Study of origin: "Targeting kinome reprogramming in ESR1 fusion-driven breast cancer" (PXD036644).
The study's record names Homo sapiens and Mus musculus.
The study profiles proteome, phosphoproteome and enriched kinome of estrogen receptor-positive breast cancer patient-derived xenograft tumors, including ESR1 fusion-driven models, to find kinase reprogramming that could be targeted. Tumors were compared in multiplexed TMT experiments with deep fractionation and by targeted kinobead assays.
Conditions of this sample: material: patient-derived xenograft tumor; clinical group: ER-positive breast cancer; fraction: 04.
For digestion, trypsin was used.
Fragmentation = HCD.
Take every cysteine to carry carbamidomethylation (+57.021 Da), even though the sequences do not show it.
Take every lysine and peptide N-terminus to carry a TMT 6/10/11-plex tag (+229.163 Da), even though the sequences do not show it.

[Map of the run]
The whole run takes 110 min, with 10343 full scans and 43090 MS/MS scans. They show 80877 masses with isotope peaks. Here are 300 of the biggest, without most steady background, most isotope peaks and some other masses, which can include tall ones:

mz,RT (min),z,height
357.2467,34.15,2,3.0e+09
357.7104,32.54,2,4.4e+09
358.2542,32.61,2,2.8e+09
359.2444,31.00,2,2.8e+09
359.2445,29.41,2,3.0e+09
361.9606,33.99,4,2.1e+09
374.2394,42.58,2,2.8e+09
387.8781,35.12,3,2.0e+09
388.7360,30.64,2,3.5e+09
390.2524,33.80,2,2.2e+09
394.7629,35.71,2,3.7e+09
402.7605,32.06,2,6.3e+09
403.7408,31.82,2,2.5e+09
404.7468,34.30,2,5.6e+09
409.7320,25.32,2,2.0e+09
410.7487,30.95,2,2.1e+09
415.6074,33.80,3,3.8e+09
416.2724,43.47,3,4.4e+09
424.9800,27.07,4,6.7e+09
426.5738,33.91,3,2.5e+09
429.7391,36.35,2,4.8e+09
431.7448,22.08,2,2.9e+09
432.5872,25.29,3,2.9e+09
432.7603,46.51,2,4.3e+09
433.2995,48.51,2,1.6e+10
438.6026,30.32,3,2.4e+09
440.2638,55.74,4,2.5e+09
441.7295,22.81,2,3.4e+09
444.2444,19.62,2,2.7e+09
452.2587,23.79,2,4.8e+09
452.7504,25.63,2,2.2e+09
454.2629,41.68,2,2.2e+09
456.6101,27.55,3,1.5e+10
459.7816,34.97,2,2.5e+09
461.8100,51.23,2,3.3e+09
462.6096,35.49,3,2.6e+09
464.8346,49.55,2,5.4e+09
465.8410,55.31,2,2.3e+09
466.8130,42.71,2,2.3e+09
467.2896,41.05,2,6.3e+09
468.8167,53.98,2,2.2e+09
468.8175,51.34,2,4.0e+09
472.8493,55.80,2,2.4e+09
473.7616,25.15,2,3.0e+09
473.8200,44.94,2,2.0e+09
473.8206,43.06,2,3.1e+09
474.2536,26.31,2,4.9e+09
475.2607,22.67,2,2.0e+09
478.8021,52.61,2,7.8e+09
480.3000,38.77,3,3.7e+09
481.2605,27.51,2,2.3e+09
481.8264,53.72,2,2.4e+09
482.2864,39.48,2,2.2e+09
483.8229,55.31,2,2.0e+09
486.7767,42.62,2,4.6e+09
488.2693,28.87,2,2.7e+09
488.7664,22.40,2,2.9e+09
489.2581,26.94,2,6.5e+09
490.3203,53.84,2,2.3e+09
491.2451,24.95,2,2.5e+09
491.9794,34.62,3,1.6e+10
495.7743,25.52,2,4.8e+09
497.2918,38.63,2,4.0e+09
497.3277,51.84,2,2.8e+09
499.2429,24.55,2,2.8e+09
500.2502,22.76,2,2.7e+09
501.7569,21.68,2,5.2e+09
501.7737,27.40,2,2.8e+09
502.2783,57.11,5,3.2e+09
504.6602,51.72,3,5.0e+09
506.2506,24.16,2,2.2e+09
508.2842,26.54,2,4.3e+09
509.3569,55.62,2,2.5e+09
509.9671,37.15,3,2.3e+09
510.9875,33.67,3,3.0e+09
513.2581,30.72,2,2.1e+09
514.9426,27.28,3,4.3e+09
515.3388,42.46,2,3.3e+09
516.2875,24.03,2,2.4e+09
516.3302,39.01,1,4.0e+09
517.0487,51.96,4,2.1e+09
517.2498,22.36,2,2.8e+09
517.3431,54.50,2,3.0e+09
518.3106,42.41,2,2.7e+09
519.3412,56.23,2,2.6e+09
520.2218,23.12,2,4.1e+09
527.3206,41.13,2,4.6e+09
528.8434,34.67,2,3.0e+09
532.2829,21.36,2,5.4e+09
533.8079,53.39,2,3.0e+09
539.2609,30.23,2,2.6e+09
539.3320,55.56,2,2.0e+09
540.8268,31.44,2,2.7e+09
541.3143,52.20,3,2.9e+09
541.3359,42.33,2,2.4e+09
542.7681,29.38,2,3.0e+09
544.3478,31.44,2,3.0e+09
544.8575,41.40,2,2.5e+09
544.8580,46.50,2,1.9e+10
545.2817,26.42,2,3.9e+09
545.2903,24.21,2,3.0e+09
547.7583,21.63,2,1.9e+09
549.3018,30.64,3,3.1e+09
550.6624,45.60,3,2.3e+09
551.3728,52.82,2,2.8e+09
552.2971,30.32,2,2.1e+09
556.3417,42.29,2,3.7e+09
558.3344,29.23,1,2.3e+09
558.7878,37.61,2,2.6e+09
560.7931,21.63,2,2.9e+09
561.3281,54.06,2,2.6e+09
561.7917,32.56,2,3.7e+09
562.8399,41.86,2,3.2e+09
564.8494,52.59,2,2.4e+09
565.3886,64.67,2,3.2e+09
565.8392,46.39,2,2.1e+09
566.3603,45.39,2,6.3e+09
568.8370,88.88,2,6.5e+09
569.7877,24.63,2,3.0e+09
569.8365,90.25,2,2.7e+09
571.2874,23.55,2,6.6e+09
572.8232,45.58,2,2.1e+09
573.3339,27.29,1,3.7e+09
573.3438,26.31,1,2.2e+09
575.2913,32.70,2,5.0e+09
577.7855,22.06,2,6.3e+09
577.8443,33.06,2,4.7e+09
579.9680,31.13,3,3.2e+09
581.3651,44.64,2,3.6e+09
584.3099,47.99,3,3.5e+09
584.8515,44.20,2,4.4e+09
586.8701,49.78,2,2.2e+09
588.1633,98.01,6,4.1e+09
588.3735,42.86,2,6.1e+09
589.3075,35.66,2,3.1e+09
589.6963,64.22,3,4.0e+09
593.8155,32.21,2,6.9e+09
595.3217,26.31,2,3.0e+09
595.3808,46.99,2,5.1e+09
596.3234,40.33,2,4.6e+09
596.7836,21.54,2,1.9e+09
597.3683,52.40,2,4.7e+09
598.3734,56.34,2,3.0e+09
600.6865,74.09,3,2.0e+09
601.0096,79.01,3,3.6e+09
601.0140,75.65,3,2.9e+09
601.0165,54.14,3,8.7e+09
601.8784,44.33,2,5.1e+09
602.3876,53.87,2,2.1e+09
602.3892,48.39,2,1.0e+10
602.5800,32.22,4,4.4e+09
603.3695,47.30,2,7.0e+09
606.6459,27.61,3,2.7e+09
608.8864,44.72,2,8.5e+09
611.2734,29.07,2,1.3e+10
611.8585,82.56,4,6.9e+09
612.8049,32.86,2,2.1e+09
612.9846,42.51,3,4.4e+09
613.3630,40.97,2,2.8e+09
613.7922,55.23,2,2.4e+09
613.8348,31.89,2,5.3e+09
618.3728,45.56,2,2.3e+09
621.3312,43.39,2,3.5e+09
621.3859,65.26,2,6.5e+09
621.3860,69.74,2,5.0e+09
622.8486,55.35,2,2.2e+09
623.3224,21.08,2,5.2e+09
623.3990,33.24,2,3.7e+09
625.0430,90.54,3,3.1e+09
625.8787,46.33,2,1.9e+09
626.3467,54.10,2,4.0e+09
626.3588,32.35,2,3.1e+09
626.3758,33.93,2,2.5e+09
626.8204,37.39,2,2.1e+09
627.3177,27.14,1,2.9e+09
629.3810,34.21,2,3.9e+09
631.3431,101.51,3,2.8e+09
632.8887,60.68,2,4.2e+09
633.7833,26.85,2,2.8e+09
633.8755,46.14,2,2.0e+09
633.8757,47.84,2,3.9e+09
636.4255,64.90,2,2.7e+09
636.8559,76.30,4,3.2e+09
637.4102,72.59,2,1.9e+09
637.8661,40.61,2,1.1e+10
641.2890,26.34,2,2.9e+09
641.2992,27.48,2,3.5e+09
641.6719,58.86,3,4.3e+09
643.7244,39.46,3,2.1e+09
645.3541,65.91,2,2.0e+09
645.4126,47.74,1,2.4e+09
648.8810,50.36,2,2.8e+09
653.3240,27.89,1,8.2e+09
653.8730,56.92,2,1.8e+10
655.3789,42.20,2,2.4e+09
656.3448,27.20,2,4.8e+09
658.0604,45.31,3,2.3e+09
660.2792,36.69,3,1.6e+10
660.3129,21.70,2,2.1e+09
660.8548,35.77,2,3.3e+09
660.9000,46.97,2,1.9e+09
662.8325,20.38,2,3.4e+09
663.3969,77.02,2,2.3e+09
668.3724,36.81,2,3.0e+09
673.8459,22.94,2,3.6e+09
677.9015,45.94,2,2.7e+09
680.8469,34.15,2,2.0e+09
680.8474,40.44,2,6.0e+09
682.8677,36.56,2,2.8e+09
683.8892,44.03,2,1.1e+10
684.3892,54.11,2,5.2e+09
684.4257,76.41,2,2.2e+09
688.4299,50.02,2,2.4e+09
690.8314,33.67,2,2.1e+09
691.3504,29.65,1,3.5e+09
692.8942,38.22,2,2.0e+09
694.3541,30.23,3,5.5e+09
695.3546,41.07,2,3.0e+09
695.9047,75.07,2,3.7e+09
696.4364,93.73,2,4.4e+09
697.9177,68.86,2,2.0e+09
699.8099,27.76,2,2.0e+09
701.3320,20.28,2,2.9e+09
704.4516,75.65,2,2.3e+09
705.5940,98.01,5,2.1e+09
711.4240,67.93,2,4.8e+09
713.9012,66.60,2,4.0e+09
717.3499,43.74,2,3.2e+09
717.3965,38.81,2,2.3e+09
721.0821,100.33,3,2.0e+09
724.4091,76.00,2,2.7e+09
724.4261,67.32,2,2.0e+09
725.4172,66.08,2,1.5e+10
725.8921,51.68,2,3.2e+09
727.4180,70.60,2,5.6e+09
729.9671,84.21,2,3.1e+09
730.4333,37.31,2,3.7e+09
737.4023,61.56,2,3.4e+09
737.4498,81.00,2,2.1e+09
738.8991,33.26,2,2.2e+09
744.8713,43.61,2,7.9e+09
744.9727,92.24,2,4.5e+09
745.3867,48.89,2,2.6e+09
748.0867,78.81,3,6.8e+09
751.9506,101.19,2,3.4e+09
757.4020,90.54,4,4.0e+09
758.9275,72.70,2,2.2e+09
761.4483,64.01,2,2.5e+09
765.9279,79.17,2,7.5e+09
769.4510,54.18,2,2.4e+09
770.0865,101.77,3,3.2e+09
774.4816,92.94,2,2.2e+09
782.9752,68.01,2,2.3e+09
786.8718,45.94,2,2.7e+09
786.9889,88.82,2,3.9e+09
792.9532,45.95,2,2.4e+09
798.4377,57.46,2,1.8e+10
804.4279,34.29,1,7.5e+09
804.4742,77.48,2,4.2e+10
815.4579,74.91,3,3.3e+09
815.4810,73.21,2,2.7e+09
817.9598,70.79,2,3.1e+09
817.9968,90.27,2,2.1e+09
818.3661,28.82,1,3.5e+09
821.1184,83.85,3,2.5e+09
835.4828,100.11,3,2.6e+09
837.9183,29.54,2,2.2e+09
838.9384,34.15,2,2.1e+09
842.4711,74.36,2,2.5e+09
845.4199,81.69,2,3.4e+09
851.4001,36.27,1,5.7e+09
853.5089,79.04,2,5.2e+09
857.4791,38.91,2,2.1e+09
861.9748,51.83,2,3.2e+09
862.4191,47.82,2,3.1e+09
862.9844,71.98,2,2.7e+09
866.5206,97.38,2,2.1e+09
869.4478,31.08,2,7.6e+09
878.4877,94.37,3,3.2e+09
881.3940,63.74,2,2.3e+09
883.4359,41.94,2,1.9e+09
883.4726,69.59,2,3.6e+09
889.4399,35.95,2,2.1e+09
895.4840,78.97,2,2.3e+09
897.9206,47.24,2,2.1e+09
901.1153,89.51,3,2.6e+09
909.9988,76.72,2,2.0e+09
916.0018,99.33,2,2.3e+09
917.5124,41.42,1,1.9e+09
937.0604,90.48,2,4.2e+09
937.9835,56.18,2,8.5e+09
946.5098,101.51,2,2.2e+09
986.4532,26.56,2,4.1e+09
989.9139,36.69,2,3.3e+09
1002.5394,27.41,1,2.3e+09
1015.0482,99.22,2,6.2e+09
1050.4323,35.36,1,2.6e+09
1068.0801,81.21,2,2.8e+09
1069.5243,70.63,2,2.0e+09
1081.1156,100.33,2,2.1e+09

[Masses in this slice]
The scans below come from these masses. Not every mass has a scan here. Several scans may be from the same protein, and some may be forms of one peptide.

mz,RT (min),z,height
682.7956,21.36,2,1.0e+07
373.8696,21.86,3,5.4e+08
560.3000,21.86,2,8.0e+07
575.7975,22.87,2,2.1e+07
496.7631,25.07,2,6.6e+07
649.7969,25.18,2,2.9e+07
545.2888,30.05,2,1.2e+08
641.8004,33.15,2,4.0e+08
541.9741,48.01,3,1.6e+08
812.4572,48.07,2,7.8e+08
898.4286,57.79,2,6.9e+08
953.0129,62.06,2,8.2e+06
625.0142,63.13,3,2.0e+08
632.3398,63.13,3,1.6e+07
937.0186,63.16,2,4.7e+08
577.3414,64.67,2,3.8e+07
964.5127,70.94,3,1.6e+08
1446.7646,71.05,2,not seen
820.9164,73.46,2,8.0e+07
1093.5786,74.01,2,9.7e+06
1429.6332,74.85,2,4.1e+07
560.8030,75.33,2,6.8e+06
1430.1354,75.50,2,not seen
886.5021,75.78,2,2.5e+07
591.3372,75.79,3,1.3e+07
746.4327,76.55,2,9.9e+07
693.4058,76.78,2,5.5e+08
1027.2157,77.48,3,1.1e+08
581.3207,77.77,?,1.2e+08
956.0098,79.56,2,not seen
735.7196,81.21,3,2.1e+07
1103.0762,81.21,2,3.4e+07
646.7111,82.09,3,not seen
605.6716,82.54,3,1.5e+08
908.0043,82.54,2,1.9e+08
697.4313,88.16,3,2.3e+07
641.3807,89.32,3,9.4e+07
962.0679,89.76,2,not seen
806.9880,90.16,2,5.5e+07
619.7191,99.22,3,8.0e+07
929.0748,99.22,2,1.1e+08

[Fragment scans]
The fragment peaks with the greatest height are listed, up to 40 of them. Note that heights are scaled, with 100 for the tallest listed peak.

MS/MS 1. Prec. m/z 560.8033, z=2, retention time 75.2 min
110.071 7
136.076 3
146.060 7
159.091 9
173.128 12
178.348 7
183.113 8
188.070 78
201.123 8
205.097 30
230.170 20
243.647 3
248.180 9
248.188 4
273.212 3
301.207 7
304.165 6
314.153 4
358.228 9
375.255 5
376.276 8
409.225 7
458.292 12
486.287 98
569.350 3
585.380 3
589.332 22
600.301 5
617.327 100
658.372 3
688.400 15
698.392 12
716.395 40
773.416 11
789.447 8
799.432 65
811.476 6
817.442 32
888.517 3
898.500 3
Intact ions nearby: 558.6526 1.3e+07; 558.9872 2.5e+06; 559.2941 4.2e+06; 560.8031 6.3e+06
Matches:
1. AGQMVTVW (confidence 99%)
From: Lamin-B2 (LMNB2, Q03252, Homo sapiens)
Peak identities:
159.091: imm(W)
173.128: internal VT-CO
183.113: internal VT-H2O
201.123: internal VT
205.097: y1
230.170: intact tag
273.212: a1
301.207: b1
304.165: y2
358.228: b2
458.292: a3
486.287: b3
589.332: a4
600.301: b4-NH3
617.327: b4
688.400: a5
716.395: b5
789.447: a6
799.432: b6-H2O
817.442: b6
898.500: b7-H2O

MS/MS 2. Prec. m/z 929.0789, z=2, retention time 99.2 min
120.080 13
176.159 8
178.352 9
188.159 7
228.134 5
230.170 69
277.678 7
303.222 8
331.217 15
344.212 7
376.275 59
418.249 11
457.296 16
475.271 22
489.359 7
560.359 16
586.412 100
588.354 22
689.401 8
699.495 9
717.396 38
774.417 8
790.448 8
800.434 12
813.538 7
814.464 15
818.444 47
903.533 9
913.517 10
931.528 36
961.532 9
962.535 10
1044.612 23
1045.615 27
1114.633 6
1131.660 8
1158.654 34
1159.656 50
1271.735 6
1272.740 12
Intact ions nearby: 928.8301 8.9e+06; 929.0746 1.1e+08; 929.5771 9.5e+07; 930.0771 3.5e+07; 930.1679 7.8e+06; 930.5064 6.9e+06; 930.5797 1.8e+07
Matches:
1. TSGLETLLNIPIK (confidence 99%)
From: Desmoplakin (DSP, P15924, Homo sapiens)
Peak identities:
228.134: internal LN
230.170: intact tag
303.222: a1
331.217: b1
376.275: y1
418.249: b2
475.271: b3
489.359: y2
560.359: a4
586.412: y3
588.354: b4
689.401: a5
699.495: y4
717.396: b5
790.448: a6
800.434: b6-H2O
813.538: y5
818.444: b6
903.533: a7
913.517: b7-H2O
931.528: b7
1044.612: b8
1045.615: b8 13C
1158.654: b9
1271.735: b10

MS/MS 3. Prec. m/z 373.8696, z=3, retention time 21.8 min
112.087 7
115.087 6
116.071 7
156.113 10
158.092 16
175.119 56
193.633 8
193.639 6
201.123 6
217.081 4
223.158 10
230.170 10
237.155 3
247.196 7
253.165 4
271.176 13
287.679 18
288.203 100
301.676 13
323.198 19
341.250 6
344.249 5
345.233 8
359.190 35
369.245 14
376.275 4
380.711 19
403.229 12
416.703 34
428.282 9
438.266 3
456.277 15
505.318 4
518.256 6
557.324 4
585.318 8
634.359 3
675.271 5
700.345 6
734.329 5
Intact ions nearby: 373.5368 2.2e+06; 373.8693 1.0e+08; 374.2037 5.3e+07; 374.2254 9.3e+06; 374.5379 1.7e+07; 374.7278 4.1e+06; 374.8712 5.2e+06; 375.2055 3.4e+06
Matches:
1. RSEDDLR (confidence 99%)
From: Desmoplakin (DSP, P15924, Homo sapiens)
Peak identities:
112.087: imm(R-NH3)
158.092: y1-NH3
175.119: y1
193.639: b1++
217.081: internal SE
230.170: intact tag
237.155: b2++
271.176: y2-NH3
288.203: y2
301.676: b3++
359.190: b4++
403.229: y3
416.703: b5++
456.277: b2-NH3
518.256: y4
585.318: b3-NH3
700.345: b4-NH3
734.329: y6

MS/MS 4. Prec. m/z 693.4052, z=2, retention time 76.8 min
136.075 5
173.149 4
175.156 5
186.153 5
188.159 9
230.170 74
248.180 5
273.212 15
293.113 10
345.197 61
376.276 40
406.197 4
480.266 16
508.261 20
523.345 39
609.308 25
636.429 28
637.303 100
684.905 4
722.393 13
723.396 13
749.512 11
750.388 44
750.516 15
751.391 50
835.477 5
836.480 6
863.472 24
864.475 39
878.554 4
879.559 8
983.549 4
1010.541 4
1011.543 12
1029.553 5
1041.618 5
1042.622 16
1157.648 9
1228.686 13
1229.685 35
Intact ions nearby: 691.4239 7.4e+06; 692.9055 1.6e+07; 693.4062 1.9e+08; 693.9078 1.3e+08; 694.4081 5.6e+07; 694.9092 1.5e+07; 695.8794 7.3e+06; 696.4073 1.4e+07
Matches:
1. DYEILFK (confidence 99%)
From: Gamma-glutamyl hydrolase (GGH, Q92820, Homo sapiens)
Peak identities:
136.075: imm(Y)
230.170: intact tag
293.113: internal YE
345.197: b1
376.276: y1
406.197: internal YEI
480.266: a2
508.261: b2
523.345: y2
609.308: a3
636.429: y3
637.303: b3
722.393: a4
749.512: y4
750.388: b4
835.477: a5
863.472: b5
878.554: y5
1010.541: b6
1041.618: y6

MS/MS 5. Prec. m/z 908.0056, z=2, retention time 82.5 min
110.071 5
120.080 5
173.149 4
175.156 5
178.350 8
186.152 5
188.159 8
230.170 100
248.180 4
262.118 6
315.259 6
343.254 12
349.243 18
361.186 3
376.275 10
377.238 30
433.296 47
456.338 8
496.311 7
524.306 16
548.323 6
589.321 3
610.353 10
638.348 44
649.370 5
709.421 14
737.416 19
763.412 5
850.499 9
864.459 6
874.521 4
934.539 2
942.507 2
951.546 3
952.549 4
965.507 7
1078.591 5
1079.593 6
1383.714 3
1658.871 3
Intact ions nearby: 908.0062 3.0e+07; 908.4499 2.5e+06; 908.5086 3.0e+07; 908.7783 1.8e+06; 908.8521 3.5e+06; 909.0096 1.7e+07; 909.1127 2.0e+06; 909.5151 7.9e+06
Matches:
1. FFNVLTTNTDGK (confidence 99%)
From: Gamma-glutamyl hydrolase (GGH, Q92820, Homo sapiens)
Peak identities:
120.080: imm(F)
230.170: intact tag
262.118: internal FN
349.243: a1
361.186: internal FNV
376.275: y1
377.238: b1
433.296: y2
496.311: a2
524.306: b2
548.323: y3
610.353: a3
638.348: b3
649.370: y4
709.421: a4
737.416: b4
763.412: y5
850.499: b5
864.459: y6
951.546: b6
965.507: y7
1078.591: y8
1079.593: y8 13C

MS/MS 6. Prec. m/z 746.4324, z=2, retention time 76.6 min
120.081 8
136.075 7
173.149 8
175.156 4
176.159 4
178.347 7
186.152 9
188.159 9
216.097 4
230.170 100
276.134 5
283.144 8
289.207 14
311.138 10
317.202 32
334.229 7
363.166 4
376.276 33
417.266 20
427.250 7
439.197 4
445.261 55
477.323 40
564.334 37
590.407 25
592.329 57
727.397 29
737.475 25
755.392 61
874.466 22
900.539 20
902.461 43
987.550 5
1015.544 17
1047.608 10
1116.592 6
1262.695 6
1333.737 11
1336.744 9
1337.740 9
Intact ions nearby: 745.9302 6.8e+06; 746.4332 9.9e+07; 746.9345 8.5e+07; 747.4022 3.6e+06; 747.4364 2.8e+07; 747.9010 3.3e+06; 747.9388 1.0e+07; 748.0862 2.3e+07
Matches:
1. SQFYFLTK (confidence 99%)
From: WD repeat-containing protein 75 (WDR75, Q8IWA0, Homo sapiens)
Peak identities:
120.081: imm(F)
136.075: imm(Y)
230.170: intact tag
276.134: internal QF
283.144: internal FY-CO
289.207: a1
311.138: internal FY
317.202: b1
376.276: y1
417.266: a2
427.250: b2-H2O
439.197: internal QFY
445.261: b2
477.323: y2
564.334: a3
590.407: y3
592.329: b3
727.397: a4
737.475: y4
755.392: b4
874.466: a5
900.539: y5
902.461: b5
987.550: a6
1015.544: b6
1047.608: y6
1116.592: b7

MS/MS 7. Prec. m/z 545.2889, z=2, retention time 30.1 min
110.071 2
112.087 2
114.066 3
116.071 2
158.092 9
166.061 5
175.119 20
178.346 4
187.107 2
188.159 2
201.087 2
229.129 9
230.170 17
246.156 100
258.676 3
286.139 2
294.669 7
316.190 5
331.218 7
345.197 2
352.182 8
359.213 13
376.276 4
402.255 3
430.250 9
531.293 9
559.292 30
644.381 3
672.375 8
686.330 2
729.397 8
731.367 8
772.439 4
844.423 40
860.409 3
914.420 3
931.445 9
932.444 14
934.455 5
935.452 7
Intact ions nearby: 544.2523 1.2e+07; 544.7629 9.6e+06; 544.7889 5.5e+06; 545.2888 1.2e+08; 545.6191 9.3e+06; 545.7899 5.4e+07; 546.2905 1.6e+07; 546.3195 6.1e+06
Matches:
1. EAELGDAR (confidence 99%)
From: Prelamin-A/C (LMNA, P02545, Homo sapiens)
Peak identities:
112.087: imm(R-NH3)
158.092: y1-NH3
175.119: y1
201.087: internal AE
229.129: y2-NH3
230.170: intact tag
246.156: y2
286.139: internal LGD
331.218: a1
359.213: b1
402.255: a2
430.250: b2
531.293: y5
559.292: b3
644.381: a4
672.375: b4
729.397: b5
731.367: y7
844.423: b6

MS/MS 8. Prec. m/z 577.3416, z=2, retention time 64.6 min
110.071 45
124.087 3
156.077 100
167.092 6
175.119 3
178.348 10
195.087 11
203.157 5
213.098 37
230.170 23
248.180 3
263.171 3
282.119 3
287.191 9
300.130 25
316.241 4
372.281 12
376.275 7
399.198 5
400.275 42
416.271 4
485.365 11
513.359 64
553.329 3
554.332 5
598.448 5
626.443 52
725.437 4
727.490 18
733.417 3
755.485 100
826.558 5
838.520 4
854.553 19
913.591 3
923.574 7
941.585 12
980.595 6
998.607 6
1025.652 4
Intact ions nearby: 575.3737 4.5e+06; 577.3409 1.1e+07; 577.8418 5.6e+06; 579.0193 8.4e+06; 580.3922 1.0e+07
Matches:
1. GLILEVSGH (confidence 99%)
From: Interferon regulatory factor 6 (IRF6, O14896, Homo sapiens)
Peak identities:
110.071: imm(H)
156.077: y1
195.087: y2-H2O
213.098: y2
230.170: intact tag
282.119: y3-H2O
287.191: b1
300.130: y3
372.281: a2
399.198: y4
400.275: b2
485.365: a3
513.359: b3
598.448: a4
626.443: b4
727.490: a5
755.485: b5
826.558: a6
854.553: b6
913.591: a7
923.574: b7-H2O
941.585: b7
980.595: b8-H2O
998.607: b8

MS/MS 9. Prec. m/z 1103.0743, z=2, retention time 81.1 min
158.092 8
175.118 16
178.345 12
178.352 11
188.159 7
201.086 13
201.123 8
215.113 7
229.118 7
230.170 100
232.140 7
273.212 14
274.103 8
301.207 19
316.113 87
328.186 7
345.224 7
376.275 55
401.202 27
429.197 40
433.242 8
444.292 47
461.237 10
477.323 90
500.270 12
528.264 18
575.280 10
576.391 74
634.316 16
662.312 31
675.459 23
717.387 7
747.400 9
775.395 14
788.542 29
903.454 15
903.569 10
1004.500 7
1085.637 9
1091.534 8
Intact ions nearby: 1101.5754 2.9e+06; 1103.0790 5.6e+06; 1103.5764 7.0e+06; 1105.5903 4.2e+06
Matches:
1. ACGGSIQTSVNALSADVLGR (confidence 99%)
From: T-complex protein 1 subunit eta (CCT7, Q99832, Homo sapiens)
Peak identities:
158.092: y1-NH3
175.118: y1
215.113: y2-NH3
230.170: intact tag
232.140: y2
273.212: a1
274.103: internal SAD
301.207: b1
328.186: internal DVL
345.224: y3
433.242: a2
444.292: y4
461.237: b2
575.280: b4
634.316: a5
662.312: b5
717.387: y7
747.400: a6
775.395: b6
903.454: b7
1004.500: b8
1091.534: b9

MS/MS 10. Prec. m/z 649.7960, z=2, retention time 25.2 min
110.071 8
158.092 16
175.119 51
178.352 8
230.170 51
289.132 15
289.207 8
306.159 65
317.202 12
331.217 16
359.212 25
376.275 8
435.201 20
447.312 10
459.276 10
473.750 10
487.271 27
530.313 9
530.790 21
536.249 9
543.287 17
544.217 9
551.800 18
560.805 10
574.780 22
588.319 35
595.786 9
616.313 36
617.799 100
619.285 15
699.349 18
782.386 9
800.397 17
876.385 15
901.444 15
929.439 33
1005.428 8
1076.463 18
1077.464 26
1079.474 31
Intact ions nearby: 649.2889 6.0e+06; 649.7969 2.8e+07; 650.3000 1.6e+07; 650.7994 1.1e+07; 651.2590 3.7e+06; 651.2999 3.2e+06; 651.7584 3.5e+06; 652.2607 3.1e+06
Matches:
1. EQEM(+15.99)TEMR (confidence 99%)
From: Lamin-B2 (LMNB2, Q03252, Homo sapiens)
Peak identities:
158.092: y1-NH3
175.119: y1
230.170: intact tag
289.132: y2-NH3
306.159: y2
331.217: a1
359.212: b1
435.201: y3
459.276: a2
487.271: b2
536.249: y4
588.319: a3
616.313: b3
617.799: prec-CH4SO++
619.285: y5-CH4SO
699.349: b4-CH4SO
800.397: b5-CH4SO
876.385: y7-CH4SO
929.439: b6-CH4SO

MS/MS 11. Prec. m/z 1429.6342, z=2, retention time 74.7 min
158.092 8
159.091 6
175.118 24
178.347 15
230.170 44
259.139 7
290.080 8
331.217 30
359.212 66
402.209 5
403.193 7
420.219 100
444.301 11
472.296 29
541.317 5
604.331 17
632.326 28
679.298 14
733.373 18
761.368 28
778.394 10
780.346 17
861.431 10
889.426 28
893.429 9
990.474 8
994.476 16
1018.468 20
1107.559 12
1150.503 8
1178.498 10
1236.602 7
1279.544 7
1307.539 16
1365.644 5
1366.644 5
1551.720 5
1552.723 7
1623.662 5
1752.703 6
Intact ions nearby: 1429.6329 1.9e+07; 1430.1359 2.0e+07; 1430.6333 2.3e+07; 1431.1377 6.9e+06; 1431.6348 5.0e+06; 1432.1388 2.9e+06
Matches:
1. ELCEQECEWEEITITGSDGSTR (confidence 99%)
From: Desmoplakin (DSP, P15924, Homo sapiens)
Peak identities:
158.092: y1-NH3
159.091: imm(W)
175.118: y1
230.170: intact tag
259.139: y2-NH3
290.080: internal CE
331.217: a1
359.212: b1
402.209: y4-H2O
403.193: y4-NH3
420.219: y4
444.301: a2
472.296: b2
604.331: a3
632.326: b3
679.298: y7
733.373: a4
761.368: b4
780.346: y8
861.431: a5
889.426: b5
893.429: y9
990.474: a6
994.476: y10
1018.468: b6
1107.559: y11
1150.503: a7
1178.498: b7
1236.602: y12
1279.544: a8
1307.539: b8
1365.644: y13
1366.644: y13 13C
1551.720: y14
1552.723: y14 13C

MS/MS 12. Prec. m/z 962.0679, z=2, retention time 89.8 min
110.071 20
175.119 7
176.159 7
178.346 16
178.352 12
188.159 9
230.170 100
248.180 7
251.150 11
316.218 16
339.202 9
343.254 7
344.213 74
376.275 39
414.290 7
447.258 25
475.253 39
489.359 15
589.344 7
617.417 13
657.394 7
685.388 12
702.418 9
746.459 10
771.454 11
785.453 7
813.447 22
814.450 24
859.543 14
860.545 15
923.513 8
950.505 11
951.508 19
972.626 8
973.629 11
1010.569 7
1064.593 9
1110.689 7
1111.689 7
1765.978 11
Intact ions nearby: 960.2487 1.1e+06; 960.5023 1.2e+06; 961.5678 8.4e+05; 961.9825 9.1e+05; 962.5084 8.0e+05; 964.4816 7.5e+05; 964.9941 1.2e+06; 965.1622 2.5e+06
Matches:
1. NMPLQHLLEQIK at M+1 (confidence 99%)
From: Desmoplakin (DSP, P15924, Homo sapiens)
Peak identities:
110.071: imm(H)
230.170: intact tag
251.150: internal HL
316.218: a1
339.202: internal PLQ
344.213: b1
376.275: y1
447.258: a2
475.253: b2
489.359: y2
589.344: internal PLQHL
617.417: y3
657.394: a4
685.388: b4
746.459: y4
785.453: a5
813.447: b5
814.450: b5 13C
859.543: y5
860.545: y5 13C
950.505: b6
951.508: b6 13C
972.626: y6
973.629: y6 13C

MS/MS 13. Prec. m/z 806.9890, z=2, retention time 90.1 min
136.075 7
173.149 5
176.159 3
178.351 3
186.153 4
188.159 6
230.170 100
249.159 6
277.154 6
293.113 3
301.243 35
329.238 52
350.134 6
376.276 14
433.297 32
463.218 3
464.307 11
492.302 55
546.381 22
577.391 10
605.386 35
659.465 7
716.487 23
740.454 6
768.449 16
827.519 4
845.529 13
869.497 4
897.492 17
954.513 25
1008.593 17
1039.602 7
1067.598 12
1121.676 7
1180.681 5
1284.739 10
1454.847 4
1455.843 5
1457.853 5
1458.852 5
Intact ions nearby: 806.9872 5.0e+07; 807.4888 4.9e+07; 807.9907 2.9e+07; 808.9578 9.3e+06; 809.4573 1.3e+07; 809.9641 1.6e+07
Matches:
1. VYLYEGLLGK (confidence 99%)
From: a variant or close relative of MAP kinase-activating death domain protein (MADD, Q8WXG6, Homo sapiens)
Peak identities:
136.075: imm(Y)
230.170: intact tag
249.159: internal YL-CO
277.154: internal YL
293.113: internal YE
301.243: a1
329.238: b1
350.134: internal YEG
376.276: y1
433.297: y2
463.218: internal LYEG
464.307: a2
492.302: b2
546.381: y3
577.391: a3
605.386: b3
659.465: y4
716.487: y5
740.454: a4
768.449: b4
827.519: y6-H2O
845.529: y6
869.497: a5
897.492: b5
954.513: b6
1008.593: y7
1039.602: a7
1067.598: b7
1121.676: y8
1180.681: b8
1284.739: y9

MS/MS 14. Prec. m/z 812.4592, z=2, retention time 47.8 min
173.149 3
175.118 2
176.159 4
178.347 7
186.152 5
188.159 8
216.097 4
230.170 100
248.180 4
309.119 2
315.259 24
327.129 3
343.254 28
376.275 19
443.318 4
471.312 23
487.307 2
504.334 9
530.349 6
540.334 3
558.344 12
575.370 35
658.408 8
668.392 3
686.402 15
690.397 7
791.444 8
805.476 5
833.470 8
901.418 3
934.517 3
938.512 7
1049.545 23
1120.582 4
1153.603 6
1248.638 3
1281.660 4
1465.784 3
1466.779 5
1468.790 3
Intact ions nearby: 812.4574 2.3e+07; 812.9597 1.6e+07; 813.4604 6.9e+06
Matches:
1. IQSQFTDAQK (confidence 99%)
From: Desmoplakin (DSP, P15924, Homo sapiens)
Peak identities:
216.097: internal QS
230.170: intact tag
315.259: a1
343.254: b1
376.275: y1
443.318: a2
471.312: b2
487.307: y2-NH3
504.334: y2
530.349: a3
540.334: b3-H2O
558.344: b3
575.370: y3
658.408: a4
668.392: b4-H2O
686.402: b4
690.397: y4
791.444: y5
805.476: a5
833.470: b5
934.517: b6
938.512: y6
1049.545: b7
1120.582: b8
1153.603: y8
1248.638: b9
1281.660: y9

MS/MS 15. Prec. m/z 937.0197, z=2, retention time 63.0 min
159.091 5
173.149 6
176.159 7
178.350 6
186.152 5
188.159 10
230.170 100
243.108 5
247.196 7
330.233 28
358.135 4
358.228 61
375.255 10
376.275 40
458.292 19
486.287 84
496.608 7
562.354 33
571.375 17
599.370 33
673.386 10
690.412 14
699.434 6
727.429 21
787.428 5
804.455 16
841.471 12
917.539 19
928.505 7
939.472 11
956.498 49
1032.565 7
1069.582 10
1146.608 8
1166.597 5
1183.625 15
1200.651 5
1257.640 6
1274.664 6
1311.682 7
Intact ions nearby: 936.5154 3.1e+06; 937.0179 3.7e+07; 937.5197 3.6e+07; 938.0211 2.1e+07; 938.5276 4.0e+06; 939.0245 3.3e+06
Matches:
1. QQIQNDLNQWK (confidence 99%)
From: Desmoplakin (DSP, P15924, Homo sapiens)
Peak identities:
159.091: imm(W)
230.170: intact tag
243.108: internal QN
330.233: a1
358.135: internal QND
358.228: b1
376.275: y1
458.292: a2
486.287: b2
562.354: y2
571.375: a3
599.370: b3
673.386: y3-NH3
690.412: y3
699.434: a4
727.429: b4
787.428: y4-NH3
804.455: y4
841.471: b5
917.539: y5
928.505: prec-NH3++
939.472: b6-NH3
956.498: b6
1032.565: y6
1069.582: b7
1146.608: y7
1166.597: b8-NH3
1183.625: b8
1257.640: y8-NH3
1274.664: y8
1311.682: b9

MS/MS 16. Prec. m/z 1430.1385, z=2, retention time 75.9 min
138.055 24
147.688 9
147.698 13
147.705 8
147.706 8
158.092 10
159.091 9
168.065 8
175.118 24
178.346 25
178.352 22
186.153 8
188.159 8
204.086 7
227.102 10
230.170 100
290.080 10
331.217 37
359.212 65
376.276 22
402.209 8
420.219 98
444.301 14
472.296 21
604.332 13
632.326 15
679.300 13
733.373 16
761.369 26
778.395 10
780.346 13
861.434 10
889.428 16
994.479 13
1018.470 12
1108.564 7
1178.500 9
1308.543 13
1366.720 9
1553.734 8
Matches:
1. ELCEQECEWEEITITGSDGSTR at M+1 (confidence 99%)
From: Desmoplakin (DSP, P15924, Homo sapiens)
Peak identities:
158.092: y1-NH3
159.091: imm(W)
175.118: y1
230.170: intact tag
290.080: internal CE
331.217: a1
359.212: b1
402.209: y4-H2O
420.219: y4
444.301: a2
472.296: b2
604.332: a3
632.326: b3
679.300: y7
733.373: a4
761.369: b4
780.346: y8
861.434: a5
889.428: b5
994.479: y10
1018.470: b6
1178.500: b7

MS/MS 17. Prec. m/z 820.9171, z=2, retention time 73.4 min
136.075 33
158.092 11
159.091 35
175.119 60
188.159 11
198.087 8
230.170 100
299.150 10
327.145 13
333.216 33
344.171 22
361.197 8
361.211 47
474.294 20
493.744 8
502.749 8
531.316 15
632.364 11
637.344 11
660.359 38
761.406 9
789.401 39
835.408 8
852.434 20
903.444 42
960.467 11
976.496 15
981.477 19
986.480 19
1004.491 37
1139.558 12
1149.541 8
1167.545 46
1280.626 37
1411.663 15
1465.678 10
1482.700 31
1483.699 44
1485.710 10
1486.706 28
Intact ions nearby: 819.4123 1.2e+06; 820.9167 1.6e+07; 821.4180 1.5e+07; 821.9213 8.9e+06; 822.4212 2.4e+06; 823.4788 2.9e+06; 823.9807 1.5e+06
Matches:
1. MLGEENTYLWR (confidence 99%)
From: Solute carrier family 25 member 3 (SLC25A3, Q00325, Homo sapiens)
Peak identities:
136.075: imm(Y)
158.092: y1-NH3
159.091: imm(W)
175.119: y1
230.170: intact tag
333.216: a1
344.171: y2-NH3
361.197: y2
361.211: b1
474.294: b2
531.316: b3
632.364: a4
637.344: y4
660.359: b4
761.406: a5
789.401: b5
835.408: y6-NH3
852.434: y6
903.444: b6
976.496: a7
981.477: y7
986.480: b7-H2O
1004.491: b7
1139.558: a8
1149.541: b8-H2O
1167.545: b8
1280.626: b9

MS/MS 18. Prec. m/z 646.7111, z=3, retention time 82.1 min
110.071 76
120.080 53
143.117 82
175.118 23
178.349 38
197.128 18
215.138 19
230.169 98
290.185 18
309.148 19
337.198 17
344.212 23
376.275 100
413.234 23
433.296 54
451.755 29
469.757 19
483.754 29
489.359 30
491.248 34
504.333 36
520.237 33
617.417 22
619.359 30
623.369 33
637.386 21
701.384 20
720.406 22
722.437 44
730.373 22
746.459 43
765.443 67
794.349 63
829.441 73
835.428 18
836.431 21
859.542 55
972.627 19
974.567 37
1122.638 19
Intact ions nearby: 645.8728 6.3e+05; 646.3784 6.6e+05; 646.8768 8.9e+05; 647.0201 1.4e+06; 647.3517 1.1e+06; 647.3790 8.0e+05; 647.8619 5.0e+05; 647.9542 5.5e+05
Matches:
1. NM(+15.99)PLQHLLEQIK (confidence 99%)
From: Desmoplakin (DSP, P15924, Homo sapiens)
Peak identities:
110.071: imm(H)
230.169: intact tag
344.212: b1
376.275: y1
483.754: b6++
489.359: y2
491.248: b2
617.417: y3
637.386: b4-CH4SO
701.384: b4
746.459: y4
765.443: b5-CH4SO
829.441: b5
859.542: y5
972.627: y6

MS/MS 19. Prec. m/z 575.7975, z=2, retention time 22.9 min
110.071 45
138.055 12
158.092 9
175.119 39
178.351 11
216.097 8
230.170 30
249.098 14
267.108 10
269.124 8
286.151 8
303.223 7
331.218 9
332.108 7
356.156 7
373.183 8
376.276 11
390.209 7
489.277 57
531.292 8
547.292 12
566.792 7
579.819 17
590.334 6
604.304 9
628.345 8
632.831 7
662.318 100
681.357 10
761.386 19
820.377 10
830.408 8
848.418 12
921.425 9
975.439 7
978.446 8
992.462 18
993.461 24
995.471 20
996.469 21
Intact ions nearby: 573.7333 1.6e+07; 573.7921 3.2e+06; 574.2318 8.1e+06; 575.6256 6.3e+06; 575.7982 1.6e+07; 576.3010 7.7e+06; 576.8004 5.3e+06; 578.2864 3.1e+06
Matches:
1. TSEDVSQR (confidence 99%)
From: MAP kinase-activating death domain protein (MADD, Q8WXG6, Homo sapiens)
Peak identities:
158.092: y1-NH3
175.119: y1
216.097: internal SQ
230.170: intact tag
286.151: y2-NH3
303.223: a1
331.218: b1
332.108: internal SED
373.183: y3-NH3
390.209: y3
489.277: y4
547.292: b3
566.792: prec-H2O++
604.304: y5
662.318: b4
761.386: b5
820.377: y7
830.408: b6-H2O
848.418: b6

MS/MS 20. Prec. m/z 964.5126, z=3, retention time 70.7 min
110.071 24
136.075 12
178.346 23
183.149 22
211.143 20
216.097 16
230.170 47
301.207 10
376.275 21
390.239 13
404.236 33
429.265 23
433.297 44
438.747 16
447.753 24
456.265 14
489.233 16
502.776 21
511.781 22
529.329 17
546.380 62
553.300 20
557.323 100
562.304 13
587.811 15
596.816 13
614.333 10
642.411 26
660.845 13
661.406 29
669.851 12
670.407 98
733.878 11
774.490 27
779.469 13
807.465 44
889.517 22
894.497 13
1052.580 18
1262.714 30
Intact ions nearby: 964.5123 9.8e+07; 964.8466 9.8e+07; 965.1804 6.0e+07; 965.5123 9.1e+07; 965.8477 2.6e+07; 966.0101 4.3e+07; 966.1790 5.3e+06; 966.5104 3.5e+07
Matches:
1. AQQIHSQTSQQYPLYDLDLGK (confidence 99%)
From: Desmoplakin (DSP, P15924, Homo sapiens)
Peak identities:
110.071: imm(H)
136.075: imm(Y)
183.149: internal PL-CO
211.143: internal PL
216.097: internal SQ
230.170: intact tag
301.207: b1
376.275: y1
404.236: b5++
429.265: b2
433.297: y2
438.747: b6-H2O++
447.753: b6++
489.233: internal PLYD
502.776: b7-H2O++
511.781: b7++
529.329: a3
546.380: y3
553.300: b8-H2O++
557.323: b3
562.304: b8++
596.816: b9-H2O++
642.411: a4
660.845: b10-H2O++
661.406: y4
669.851: b10++
670.407: b4
733.878: b11++
774.490: y5
779.469: a5
807.465: b5
889.517: y6
894.497: b6
1052.580: y7
1262.714: y9

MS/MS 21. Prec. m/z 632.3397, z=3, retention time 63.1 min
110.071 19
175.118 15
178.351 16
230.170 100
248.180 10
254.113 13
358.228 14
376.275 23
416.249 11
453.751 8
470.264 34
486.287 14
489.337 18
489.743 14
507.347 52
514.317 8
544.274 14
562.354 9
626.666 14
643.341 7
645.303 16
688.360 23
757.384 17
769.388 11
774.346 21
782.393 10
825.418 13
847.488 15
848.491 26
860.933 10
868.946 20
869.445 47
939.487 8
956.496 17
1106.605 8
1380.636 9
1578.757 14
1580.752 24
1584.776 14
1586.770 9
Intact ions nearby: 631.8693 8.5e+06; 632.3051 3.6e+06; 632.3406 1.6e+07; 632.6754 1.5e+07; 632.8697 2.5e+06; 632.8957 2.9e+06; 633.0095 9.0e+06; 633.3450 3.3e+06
Matches: unknown

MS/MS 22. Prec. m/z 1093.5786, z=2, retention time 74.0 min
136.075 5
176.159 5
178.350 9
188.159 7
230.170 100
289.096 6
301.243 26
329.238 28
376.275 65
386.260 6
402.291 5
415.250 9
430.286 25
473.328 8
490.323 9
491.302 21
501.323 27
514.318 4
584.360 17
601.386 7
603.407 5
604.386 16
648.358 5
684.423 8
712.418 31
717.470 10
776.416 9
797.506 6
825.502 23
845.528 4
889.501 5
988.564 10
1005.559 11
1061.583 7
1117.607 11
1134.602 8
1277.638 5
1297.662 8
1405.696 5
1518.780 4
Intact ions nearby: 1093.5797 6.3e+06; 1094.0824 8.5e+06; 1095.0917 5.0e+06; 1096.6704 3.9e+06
Matches:
1. VTAM(+15.99)QLYECQLIDK (confidence 99%)
From: Desmoplakin (DSP, P15924, Homo sapiens)
Peak identities:
136.075: imm(Y)
230.170: intact tag
289.096: internal CQ
301.243: a1
329.238: b1
376.275: y1
402.291: a2
430.286: b2
473.328: a3
491.302: y2
501.323: b3
584.360: b4-CH4SO
604.386: y3
648.358: b4
712.418: b5-CH4SO
717.470: y4
776.416: b5
825.502: b6-CH4SO
845.528: y5
889.501: b6
988.564: b7-CH4SO
1005.559: y6
1061.583: prec-CH4SO++
1117.607: b8-CH4SO
1134.602: y7
1277.638: b9-CH4SO
1297.662: y8
1405.696: b10-CH4SO
1518.780: b11-CH4SO

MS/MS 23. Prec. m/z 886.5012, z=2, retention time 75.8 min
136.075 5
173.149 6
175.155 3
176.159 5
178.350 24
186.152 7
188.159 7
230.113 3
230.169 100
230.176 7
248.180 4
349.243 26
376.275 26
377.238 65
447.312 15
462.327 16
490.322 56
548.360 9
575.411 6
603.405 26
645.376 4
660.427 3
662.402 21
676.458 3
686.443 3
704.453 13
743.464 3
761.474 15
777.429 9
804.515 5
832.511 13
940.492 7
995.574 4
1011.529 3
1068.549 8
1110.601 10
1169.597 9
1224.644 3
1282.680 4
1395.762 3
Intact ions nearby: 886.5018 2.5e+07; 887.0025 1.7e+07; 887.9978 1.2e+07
Matches:
1. FLLTGAYDNTAK (confidence 99%)
From: U4/U6 small nuclear ribonucleoprotein Prp4 (PRPF4, O43172, Homo sapiens)
Peak identities:
136.075: imm(Y)
230.113: internal TGA
230.169: intact tag
349.243: a1
376.275: y1
377.238: b1
447.312: y2
462.327: a2
490.322: b2
548.360: y3
575.411: a3
603.405: b3
645.376: y4-NH3
662.402: y4
676.458: a4
686.443: b4-H2O
704.453: b4
743.464: b5-H2O
761.474: b5
777.429: y5
804.515: a6
832.511: b6
940.492: y6
995.574: b7
1011.529: y7
1068.549: y8
1110.601: b8
1169.597: y9
1224.644: b9
1282.680: y10
1395.762: y11

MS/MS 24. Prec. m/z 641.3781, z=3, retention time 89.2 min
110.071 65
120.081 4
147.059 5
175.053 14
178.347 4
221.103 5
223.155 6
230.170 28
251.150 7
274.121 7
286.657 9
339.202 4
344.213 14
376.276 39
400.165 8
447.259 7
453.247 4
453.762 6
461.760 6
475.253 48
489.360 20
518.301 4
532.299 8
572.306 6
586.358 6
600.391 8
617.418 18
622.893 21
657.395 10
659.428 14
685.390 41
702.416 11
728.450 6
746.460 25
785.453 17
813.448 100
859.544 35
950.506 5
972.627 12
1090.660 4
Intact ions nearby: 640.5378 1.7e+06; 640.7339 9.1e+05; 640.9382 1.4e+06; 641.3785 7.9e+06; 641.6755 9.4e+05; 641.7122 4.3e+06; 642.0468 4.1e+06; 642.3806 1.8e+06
Compared with scan 18, the neutral mass is about 16.00 Da lighter. The peaks in common include that scan's b1, y1, y2, y3, y4, y5 and y6. Shifted by that mass: scan 18's b2 to 475.253, b4 to 685.390, b5 to 813.448.
Matches:
1. NMPLQHLLEQIK (confidence 99%)
From: Desmoplakin (DSP, P15924, Homo sapiens)
Peak identities:
110.071: imm(H)
223.155: internal HL-CO
230.170: intact tag
251.150: internal HL
339.202: internal PLQ
344.213: b1
376.276: y1
447.259: a2
475.253: b2
489.360: y2
532.299: b7++
572.306: b3
600.391: y3-NH3
617.418: y3
657.395: a4
685.390: b4
728.450: y4-H2O
746.460: y4
785.453: a5
813.448: b5
859.544: y5
950.506: b6
972.627: y6

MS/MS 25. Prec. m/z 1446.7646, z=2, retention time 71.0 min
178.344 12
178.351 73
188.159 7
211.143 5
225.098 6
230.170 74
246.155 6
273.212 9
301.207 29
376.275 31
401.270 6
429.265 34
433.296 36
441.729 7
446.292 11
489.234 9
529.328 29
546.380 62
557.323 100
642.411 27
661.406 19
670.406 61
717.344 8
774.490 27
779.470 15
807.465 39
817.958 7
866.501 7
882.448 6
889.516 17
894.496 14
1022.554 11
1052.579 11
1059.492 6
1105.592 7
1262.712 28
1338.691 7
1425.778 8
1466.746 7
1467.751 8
Matches:
1. AQQIHSQTSQQYPLYDLDLGK at M+1 (confidence 98%)
From: Desmoplakin (DSP, P15924, Homo sapiens)
Peak identities:
211.143: internal PL
225.098: internal HS
230.170: intact tag
273.212: a1
301.207: b1
376.275: y1
401.270: a2
429.265: b2
433.296: y2
489.234: internal PLYD
529.328: a3
546.380: y3
557.323: b3
642.411: a4
661.406: y4
670.406: b4
717.344: internal PLYDLD
774.490: y5
779.470: a5
807.465: b5
866.501: a6
889.516: y6
894.496: b6
1022.554: b7
1052.579: y7
1105.592: b8-H2O
1262.712: y9
1338.691: b10
1425.778: y10
1466.746: b11
1467.751: b11 13C

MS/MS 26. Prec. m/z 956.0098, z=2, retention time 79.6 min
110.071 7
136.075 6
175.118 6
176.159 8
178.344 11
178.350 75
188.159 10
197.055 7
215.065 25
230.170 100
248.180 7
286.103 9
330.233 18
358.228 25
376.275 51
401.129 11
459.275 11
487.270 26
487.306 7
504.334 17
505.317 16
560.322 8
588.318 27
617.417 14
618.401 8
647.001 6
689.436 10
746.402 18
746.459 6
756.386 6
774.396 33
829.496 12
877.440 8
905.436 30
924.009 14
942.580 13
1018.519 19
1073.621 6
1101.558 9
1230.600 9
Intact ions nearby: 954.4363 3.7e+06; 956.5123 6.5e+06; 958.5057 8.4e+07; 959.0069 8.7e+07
Matches:
1. QETWMLM(+15.99)ELQK (confidence 99%)
From: Desmoplakin (DSP, P15924, Homo sapiens)
Peak identities:
230.170: intact tag
330.233: a1
358.228: b1
376.275: y1
459.275: a2
487.270: b2
487.306: y2-NH3
504.334: y2
560.322: a3
588.318: b3
617.417: y3
746.402: a4
746.459: y4
756.386: b4-H2O
774.396: b4
829.496: y5-CH4SO
877.440: a5
905.436: b5
924.009: prec-CH4SO++
942.580: y6-CH4SO
1018.519: b6
1073.621: y7-CH4SO
1101.558: b7-CH4SO
1230.600: b8-CH4SO

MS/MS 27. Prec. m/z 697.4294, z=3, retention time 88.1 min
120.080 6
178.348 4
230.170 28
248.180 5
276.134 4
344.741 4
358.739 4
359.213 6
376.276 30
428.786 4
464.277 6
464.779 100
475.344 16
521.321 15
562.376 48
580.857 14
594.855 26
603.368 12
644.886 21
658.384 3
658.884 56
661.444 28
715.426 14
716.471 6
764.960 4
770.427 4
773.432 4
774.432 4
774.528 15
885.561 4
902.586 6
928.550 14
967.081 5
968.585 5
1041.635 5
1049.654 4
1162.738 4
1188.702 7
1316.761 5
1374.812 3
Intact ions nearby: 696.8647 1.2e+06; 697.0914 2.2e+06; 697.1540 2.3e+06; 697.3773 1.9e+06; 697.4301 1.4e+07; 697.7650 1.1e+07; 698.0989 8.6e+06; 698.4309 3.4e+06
Matches:
1. EKPDIFQLVSVK (confidence 99%)
From: WD repeat-containing protein 75 (WDR75, Q8IWA0, Homo sapiens)
Peak identities:
120.080: imm(F)
230.170: intact tag
276.134: internal FQ
358.739: b2++
359.213: b1
376.276: y1
464.779: b4++
475.344: y2
521.321: b5++
562.376: y3
594.855: b6++
658.884: b7++
661.444: y4
715.426: b8++
716.471: b2
764.960: b9++
774.528: y5
885.561: y6-NH3
902.586: y6
928.550: b4
1041.635: b5
1049.654: y7
1162.738: y8
1188.702: b6
1316.761: b7
1374.812: y10

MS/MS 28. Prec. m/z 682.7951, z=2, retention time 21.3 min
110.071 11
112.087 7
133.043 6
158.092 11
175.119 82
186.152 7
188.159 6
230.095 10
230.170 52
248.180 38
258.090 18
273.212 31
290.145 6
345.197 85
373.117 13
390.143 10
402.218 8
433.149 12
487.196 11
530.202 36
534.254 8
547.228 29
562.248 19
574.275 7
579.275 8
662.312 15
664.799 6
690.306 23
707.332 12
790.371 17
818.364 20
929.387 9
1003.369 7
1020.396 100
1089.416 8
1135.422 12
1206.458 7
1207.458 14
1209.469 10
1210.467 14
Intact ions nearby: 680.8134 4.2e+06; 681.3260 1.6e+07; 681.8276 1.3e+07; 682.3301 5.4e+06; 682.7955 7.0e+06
Matches:
1. N(+0.98)GCQQPCDR (confidence 99%)
From: C-Maf-inducing protein (CMIP, Q8IY22, Homo sapiens)
Peak identities:
112.087: imm(R-NH3)
133.043: imm(C(cam))
158.092: y1-NH3
175.119: y1
230.095: internal PC-CO
230.170: intact tag
258.090: internal PC
290.145: y2
345.197: b1
373.117: internal PCD
402.218: b2
433.149: y3-NH3
530.202: y4-NH3
534.254: a3
547.228: y4
562.248: b3
662.312: a4
690.306: b4
790.371: a5
818.364: b5
1003.369: y8-NH3
1020.396: y8

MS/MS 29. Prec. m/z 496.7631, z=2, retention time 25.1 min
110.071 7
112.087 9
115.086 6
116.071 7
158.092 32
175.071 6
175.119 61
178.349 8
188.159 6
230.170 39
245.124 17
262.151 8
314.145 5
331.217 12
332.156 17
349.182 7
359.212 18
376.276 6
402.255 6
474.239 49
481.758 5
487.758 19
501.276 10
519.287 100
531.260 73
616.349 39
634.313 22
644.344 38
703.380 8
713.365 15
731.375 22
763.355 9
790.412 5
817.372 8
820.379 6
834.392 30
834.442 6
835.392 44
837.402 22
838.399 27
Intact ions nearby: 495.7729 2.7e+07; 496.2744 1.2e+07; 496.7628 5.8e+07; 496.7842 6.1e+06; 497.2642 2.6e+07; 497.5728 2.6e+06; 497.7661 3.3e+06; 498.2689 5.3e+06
Matches:
1. EDGISSR (confidence 99%)
From: MAP/microtubule affinity-regulating kinase 3 (MARK3, P27448, Homo sapiens)
Peak identities:
112.087: imm(R-NH3)
158.092: y1-NH3
175.071: internal SS
175.119: y1
230.170: intact tag
245.124: y2-NH3
262.151: y2
331.217: a1
332.156: y3-NH3
349.182: y3
359.212: b1
474.239: b2
487.758: prec-H2O++
501.276: y5-H2O
519.287: y5
531.260: b3
616.349: a4
634.313: y6
644.344: b4
703.380: a5
713.365: b5-H2O
731.375: b5

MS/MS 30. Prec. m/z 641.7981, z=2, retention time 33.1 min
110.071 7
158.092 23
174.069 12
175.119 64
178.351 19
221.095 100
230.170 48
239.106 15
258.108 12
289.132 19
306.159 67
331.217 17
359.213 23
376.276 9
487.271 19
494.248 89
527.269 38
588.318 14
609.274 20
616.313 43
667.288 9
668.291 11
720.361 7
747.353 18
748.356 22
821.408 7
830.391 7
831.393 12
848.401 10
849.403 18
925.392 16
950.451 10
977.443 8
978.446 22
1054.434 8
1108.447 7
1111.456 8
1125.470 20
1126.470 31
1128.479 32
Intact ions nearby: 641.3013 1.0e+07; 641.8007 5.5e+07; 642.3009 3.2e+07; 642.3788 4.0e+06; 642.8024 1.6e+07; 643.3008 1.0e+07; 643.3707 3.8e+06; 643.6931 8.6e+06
Relative to scan 10, the neutral mass is about 16.00 Da lighter. Shared peaks include scan 10's b1, b2, b3, y1 and y2.
Matches:
1. EQEMTEMR (confidence 99%)
From: Lamin-B2 (LMNB2, Q03252, Homo sapiens)
Peak identities:
158.092: y1-NH3
175.119: y1
230.170: intact tag
289.132: y2-NH3
306.159: y2
331.217: a1
359.213: b1
487.271: b2
588.318: a3
616.313: b3
667.288: y5
747.353: b4
830.391: b5-H2O
848.401: b5
977.443: b6

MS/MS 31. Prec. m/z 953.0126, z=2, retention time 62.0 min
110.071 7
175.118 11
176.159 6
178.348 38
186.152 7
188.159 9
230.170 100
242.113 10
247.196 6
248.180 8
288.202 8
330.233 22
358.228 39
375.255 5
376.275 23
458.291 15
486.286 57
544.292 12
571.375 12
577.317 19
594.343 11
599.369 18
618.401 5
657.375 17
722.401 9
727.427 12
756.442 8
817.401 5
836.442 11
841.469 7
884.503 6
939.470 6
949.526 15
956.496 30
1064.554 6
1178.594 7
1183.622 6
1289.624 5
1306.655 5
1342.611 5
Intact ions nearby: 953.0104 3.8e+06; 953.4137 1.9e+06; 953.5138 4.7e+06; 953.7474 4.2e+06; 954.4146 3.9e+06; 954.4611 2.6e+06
Relative to scan 15, the neutral mass is about 31.99 Da heavier. Shared peaks include scan 15's b1, b2, b3, b4, b5, b6, b8 and y1. Moved by the same mass: scan 15's y2 to 594.343, y3 to 722.401, y4 to 836.442, y5 to 949.526, y6 to 1064.554.
Matches:
1. QQIQNDLNQW(+31.99)K (confidence 90%)
From: Desmoplakin (DSP, P15924, Homo sapiens)
Peak identities:
230.170: intact tag
330.233: a1
358.228: b1
376.275: y1
458.291: a2
486.286: b2
571.375: a3
577.317: y2-NH3
594.343: y2
599.369: b3
722.401: y3
727.427: b4
836.442: y4
841.469: b5
939.470: b6-NH3
949.526: y5
956.496: b6
1064.554: y6
1178.594: y7
1183.622: b8
1289.624: y8-NH3
1306.655: y8

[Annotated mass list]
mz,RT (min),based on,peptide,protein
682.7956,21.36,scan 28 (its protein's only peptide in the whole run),N(+0.98)GCQQPCDR,CMIP (rests on one peptide)
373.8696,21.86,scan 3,RSEDDLR,DSP
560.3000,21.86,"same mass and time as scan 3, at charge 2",RSEDDLR,DSP
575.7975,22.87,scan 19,TSEDVSQR,MADD
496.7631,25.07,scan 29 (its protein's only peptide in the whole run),EDGISSR,MARK3 (rests on one peptide)
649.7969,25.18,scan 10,EQEM(+15.99)TEMR,LMNB2
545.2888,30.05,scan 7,EAELGDAR,LMNA
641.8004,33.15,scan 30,EQEMTEMR,LMNB2
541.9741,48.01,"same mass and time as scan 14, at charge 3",IQSQFTDAQK,DSP
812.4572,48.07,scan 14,IQSQFTDAQK,DSP
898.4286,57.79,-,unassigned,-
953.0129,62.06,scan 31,QQIQNDLNQW(+31.99)K,DSP
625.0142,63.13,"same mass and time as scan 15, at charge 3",QQIQNDLNQWK,DSP
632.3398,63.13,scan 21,unassigned,-
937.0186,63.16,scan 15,QQIQNDLNQWK,DSP
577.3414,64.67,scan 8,GLILEVSGH,IRF6
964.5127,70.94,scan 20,AQQIHSQTSQQYPLYDLDLGK,DSP
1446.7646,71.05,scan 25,AQQIHSQTSQQYPLYDLDLGK at M+1,DSP
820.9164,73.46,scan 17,MLGEENTYLWR,SLC25A3
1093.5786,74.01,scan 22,VTAM(+15.99)QLYECQLIDK,DSP
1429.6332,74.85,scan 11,ELCEQECEWEEITITGSDGSTR,DSP
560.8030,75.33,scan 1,AGQMVTVW,LMNB2
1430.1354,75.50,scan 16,ELCEQECEWEEITITGSDGSTR at M+1,DSP
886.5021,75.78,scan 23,FLLTGAYDNTAK,PRPF4
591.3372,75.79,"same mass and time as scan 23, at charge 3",FLLTGAYDNTAK,PRPF4
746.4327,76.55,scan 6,SQFYFLTK,WDR75
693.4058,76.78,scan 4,DYEILFK,GGH
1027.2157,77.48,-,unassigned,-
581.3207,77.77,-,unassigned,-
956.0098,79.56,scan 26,QETWMLM(+15.99)ELQK,DSP
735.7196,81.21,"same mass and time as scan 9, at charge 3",ACGGSIQTSVNALSADVLGR,CCT7
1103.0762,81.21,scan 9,ACGGSIQTSVNALSADVLGR,CCT7
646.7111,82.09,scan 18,NM(+15.99)PLQHLLEQIK,DSP
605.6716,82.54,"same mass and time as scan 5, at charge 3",FFNVLTTNTDGK,GGH
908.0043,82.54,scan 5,FFNVLTTNTDGK,GGH
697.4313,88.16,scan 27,EKPDIFQLVSVK,WDR75
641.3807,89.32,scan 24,NMPLQHLLEQIK,DSP
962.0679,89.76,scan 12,NMPLQHLLEQIK at M+1,DSP
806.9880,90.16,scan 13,VYLYEGLLGK,a variant or close relative of MADD
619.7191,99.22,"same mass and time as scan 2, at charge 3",TSGLETLLNIPIK,DSP
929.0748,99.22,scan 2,TSGLETLLNIPIK,DSP

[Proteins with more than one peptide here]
- Scans 1, 10 and 30: 2 peptides of Lamin-B2 (LMNB2, Q03252, Homo sapiens). These scans cover residues 357-364 and 525-532 of its 620 residues.
- Scans 2, 3, 11, 12, 14, 15, 16, 18, 20, 22, 24, 25, 26 and 31: 9 peptides of Desmoplakin (DSP, P15924, Homo sapiens). These scans cover residues 408-419, 608-617, 664-674, 835-855, 969-981, 1628-1634, 1858-1868, 1975-1988 and 2495-2516 of its 2871 residues.
- Scans 4 and 5: 2 peptides of Gamma-glutamyl hydrolase (GGH, Q92820, Homo sapiens). These scans cover residues 82-88 and 213-224 of its 318 residues.
- Scans 6 and 27: 2 peptides of WD repeat-containing protein 75 (WDR75, Q8IWA0, Homo sapiens). These scans cover residues 122-133 and 654-661 of its 830 residues.
- Scans 13 and 19: 2 peptides of MAP kinase-activating death domain protein (MADD, Q8WXG6, Homo sapiens) or of its close relatives.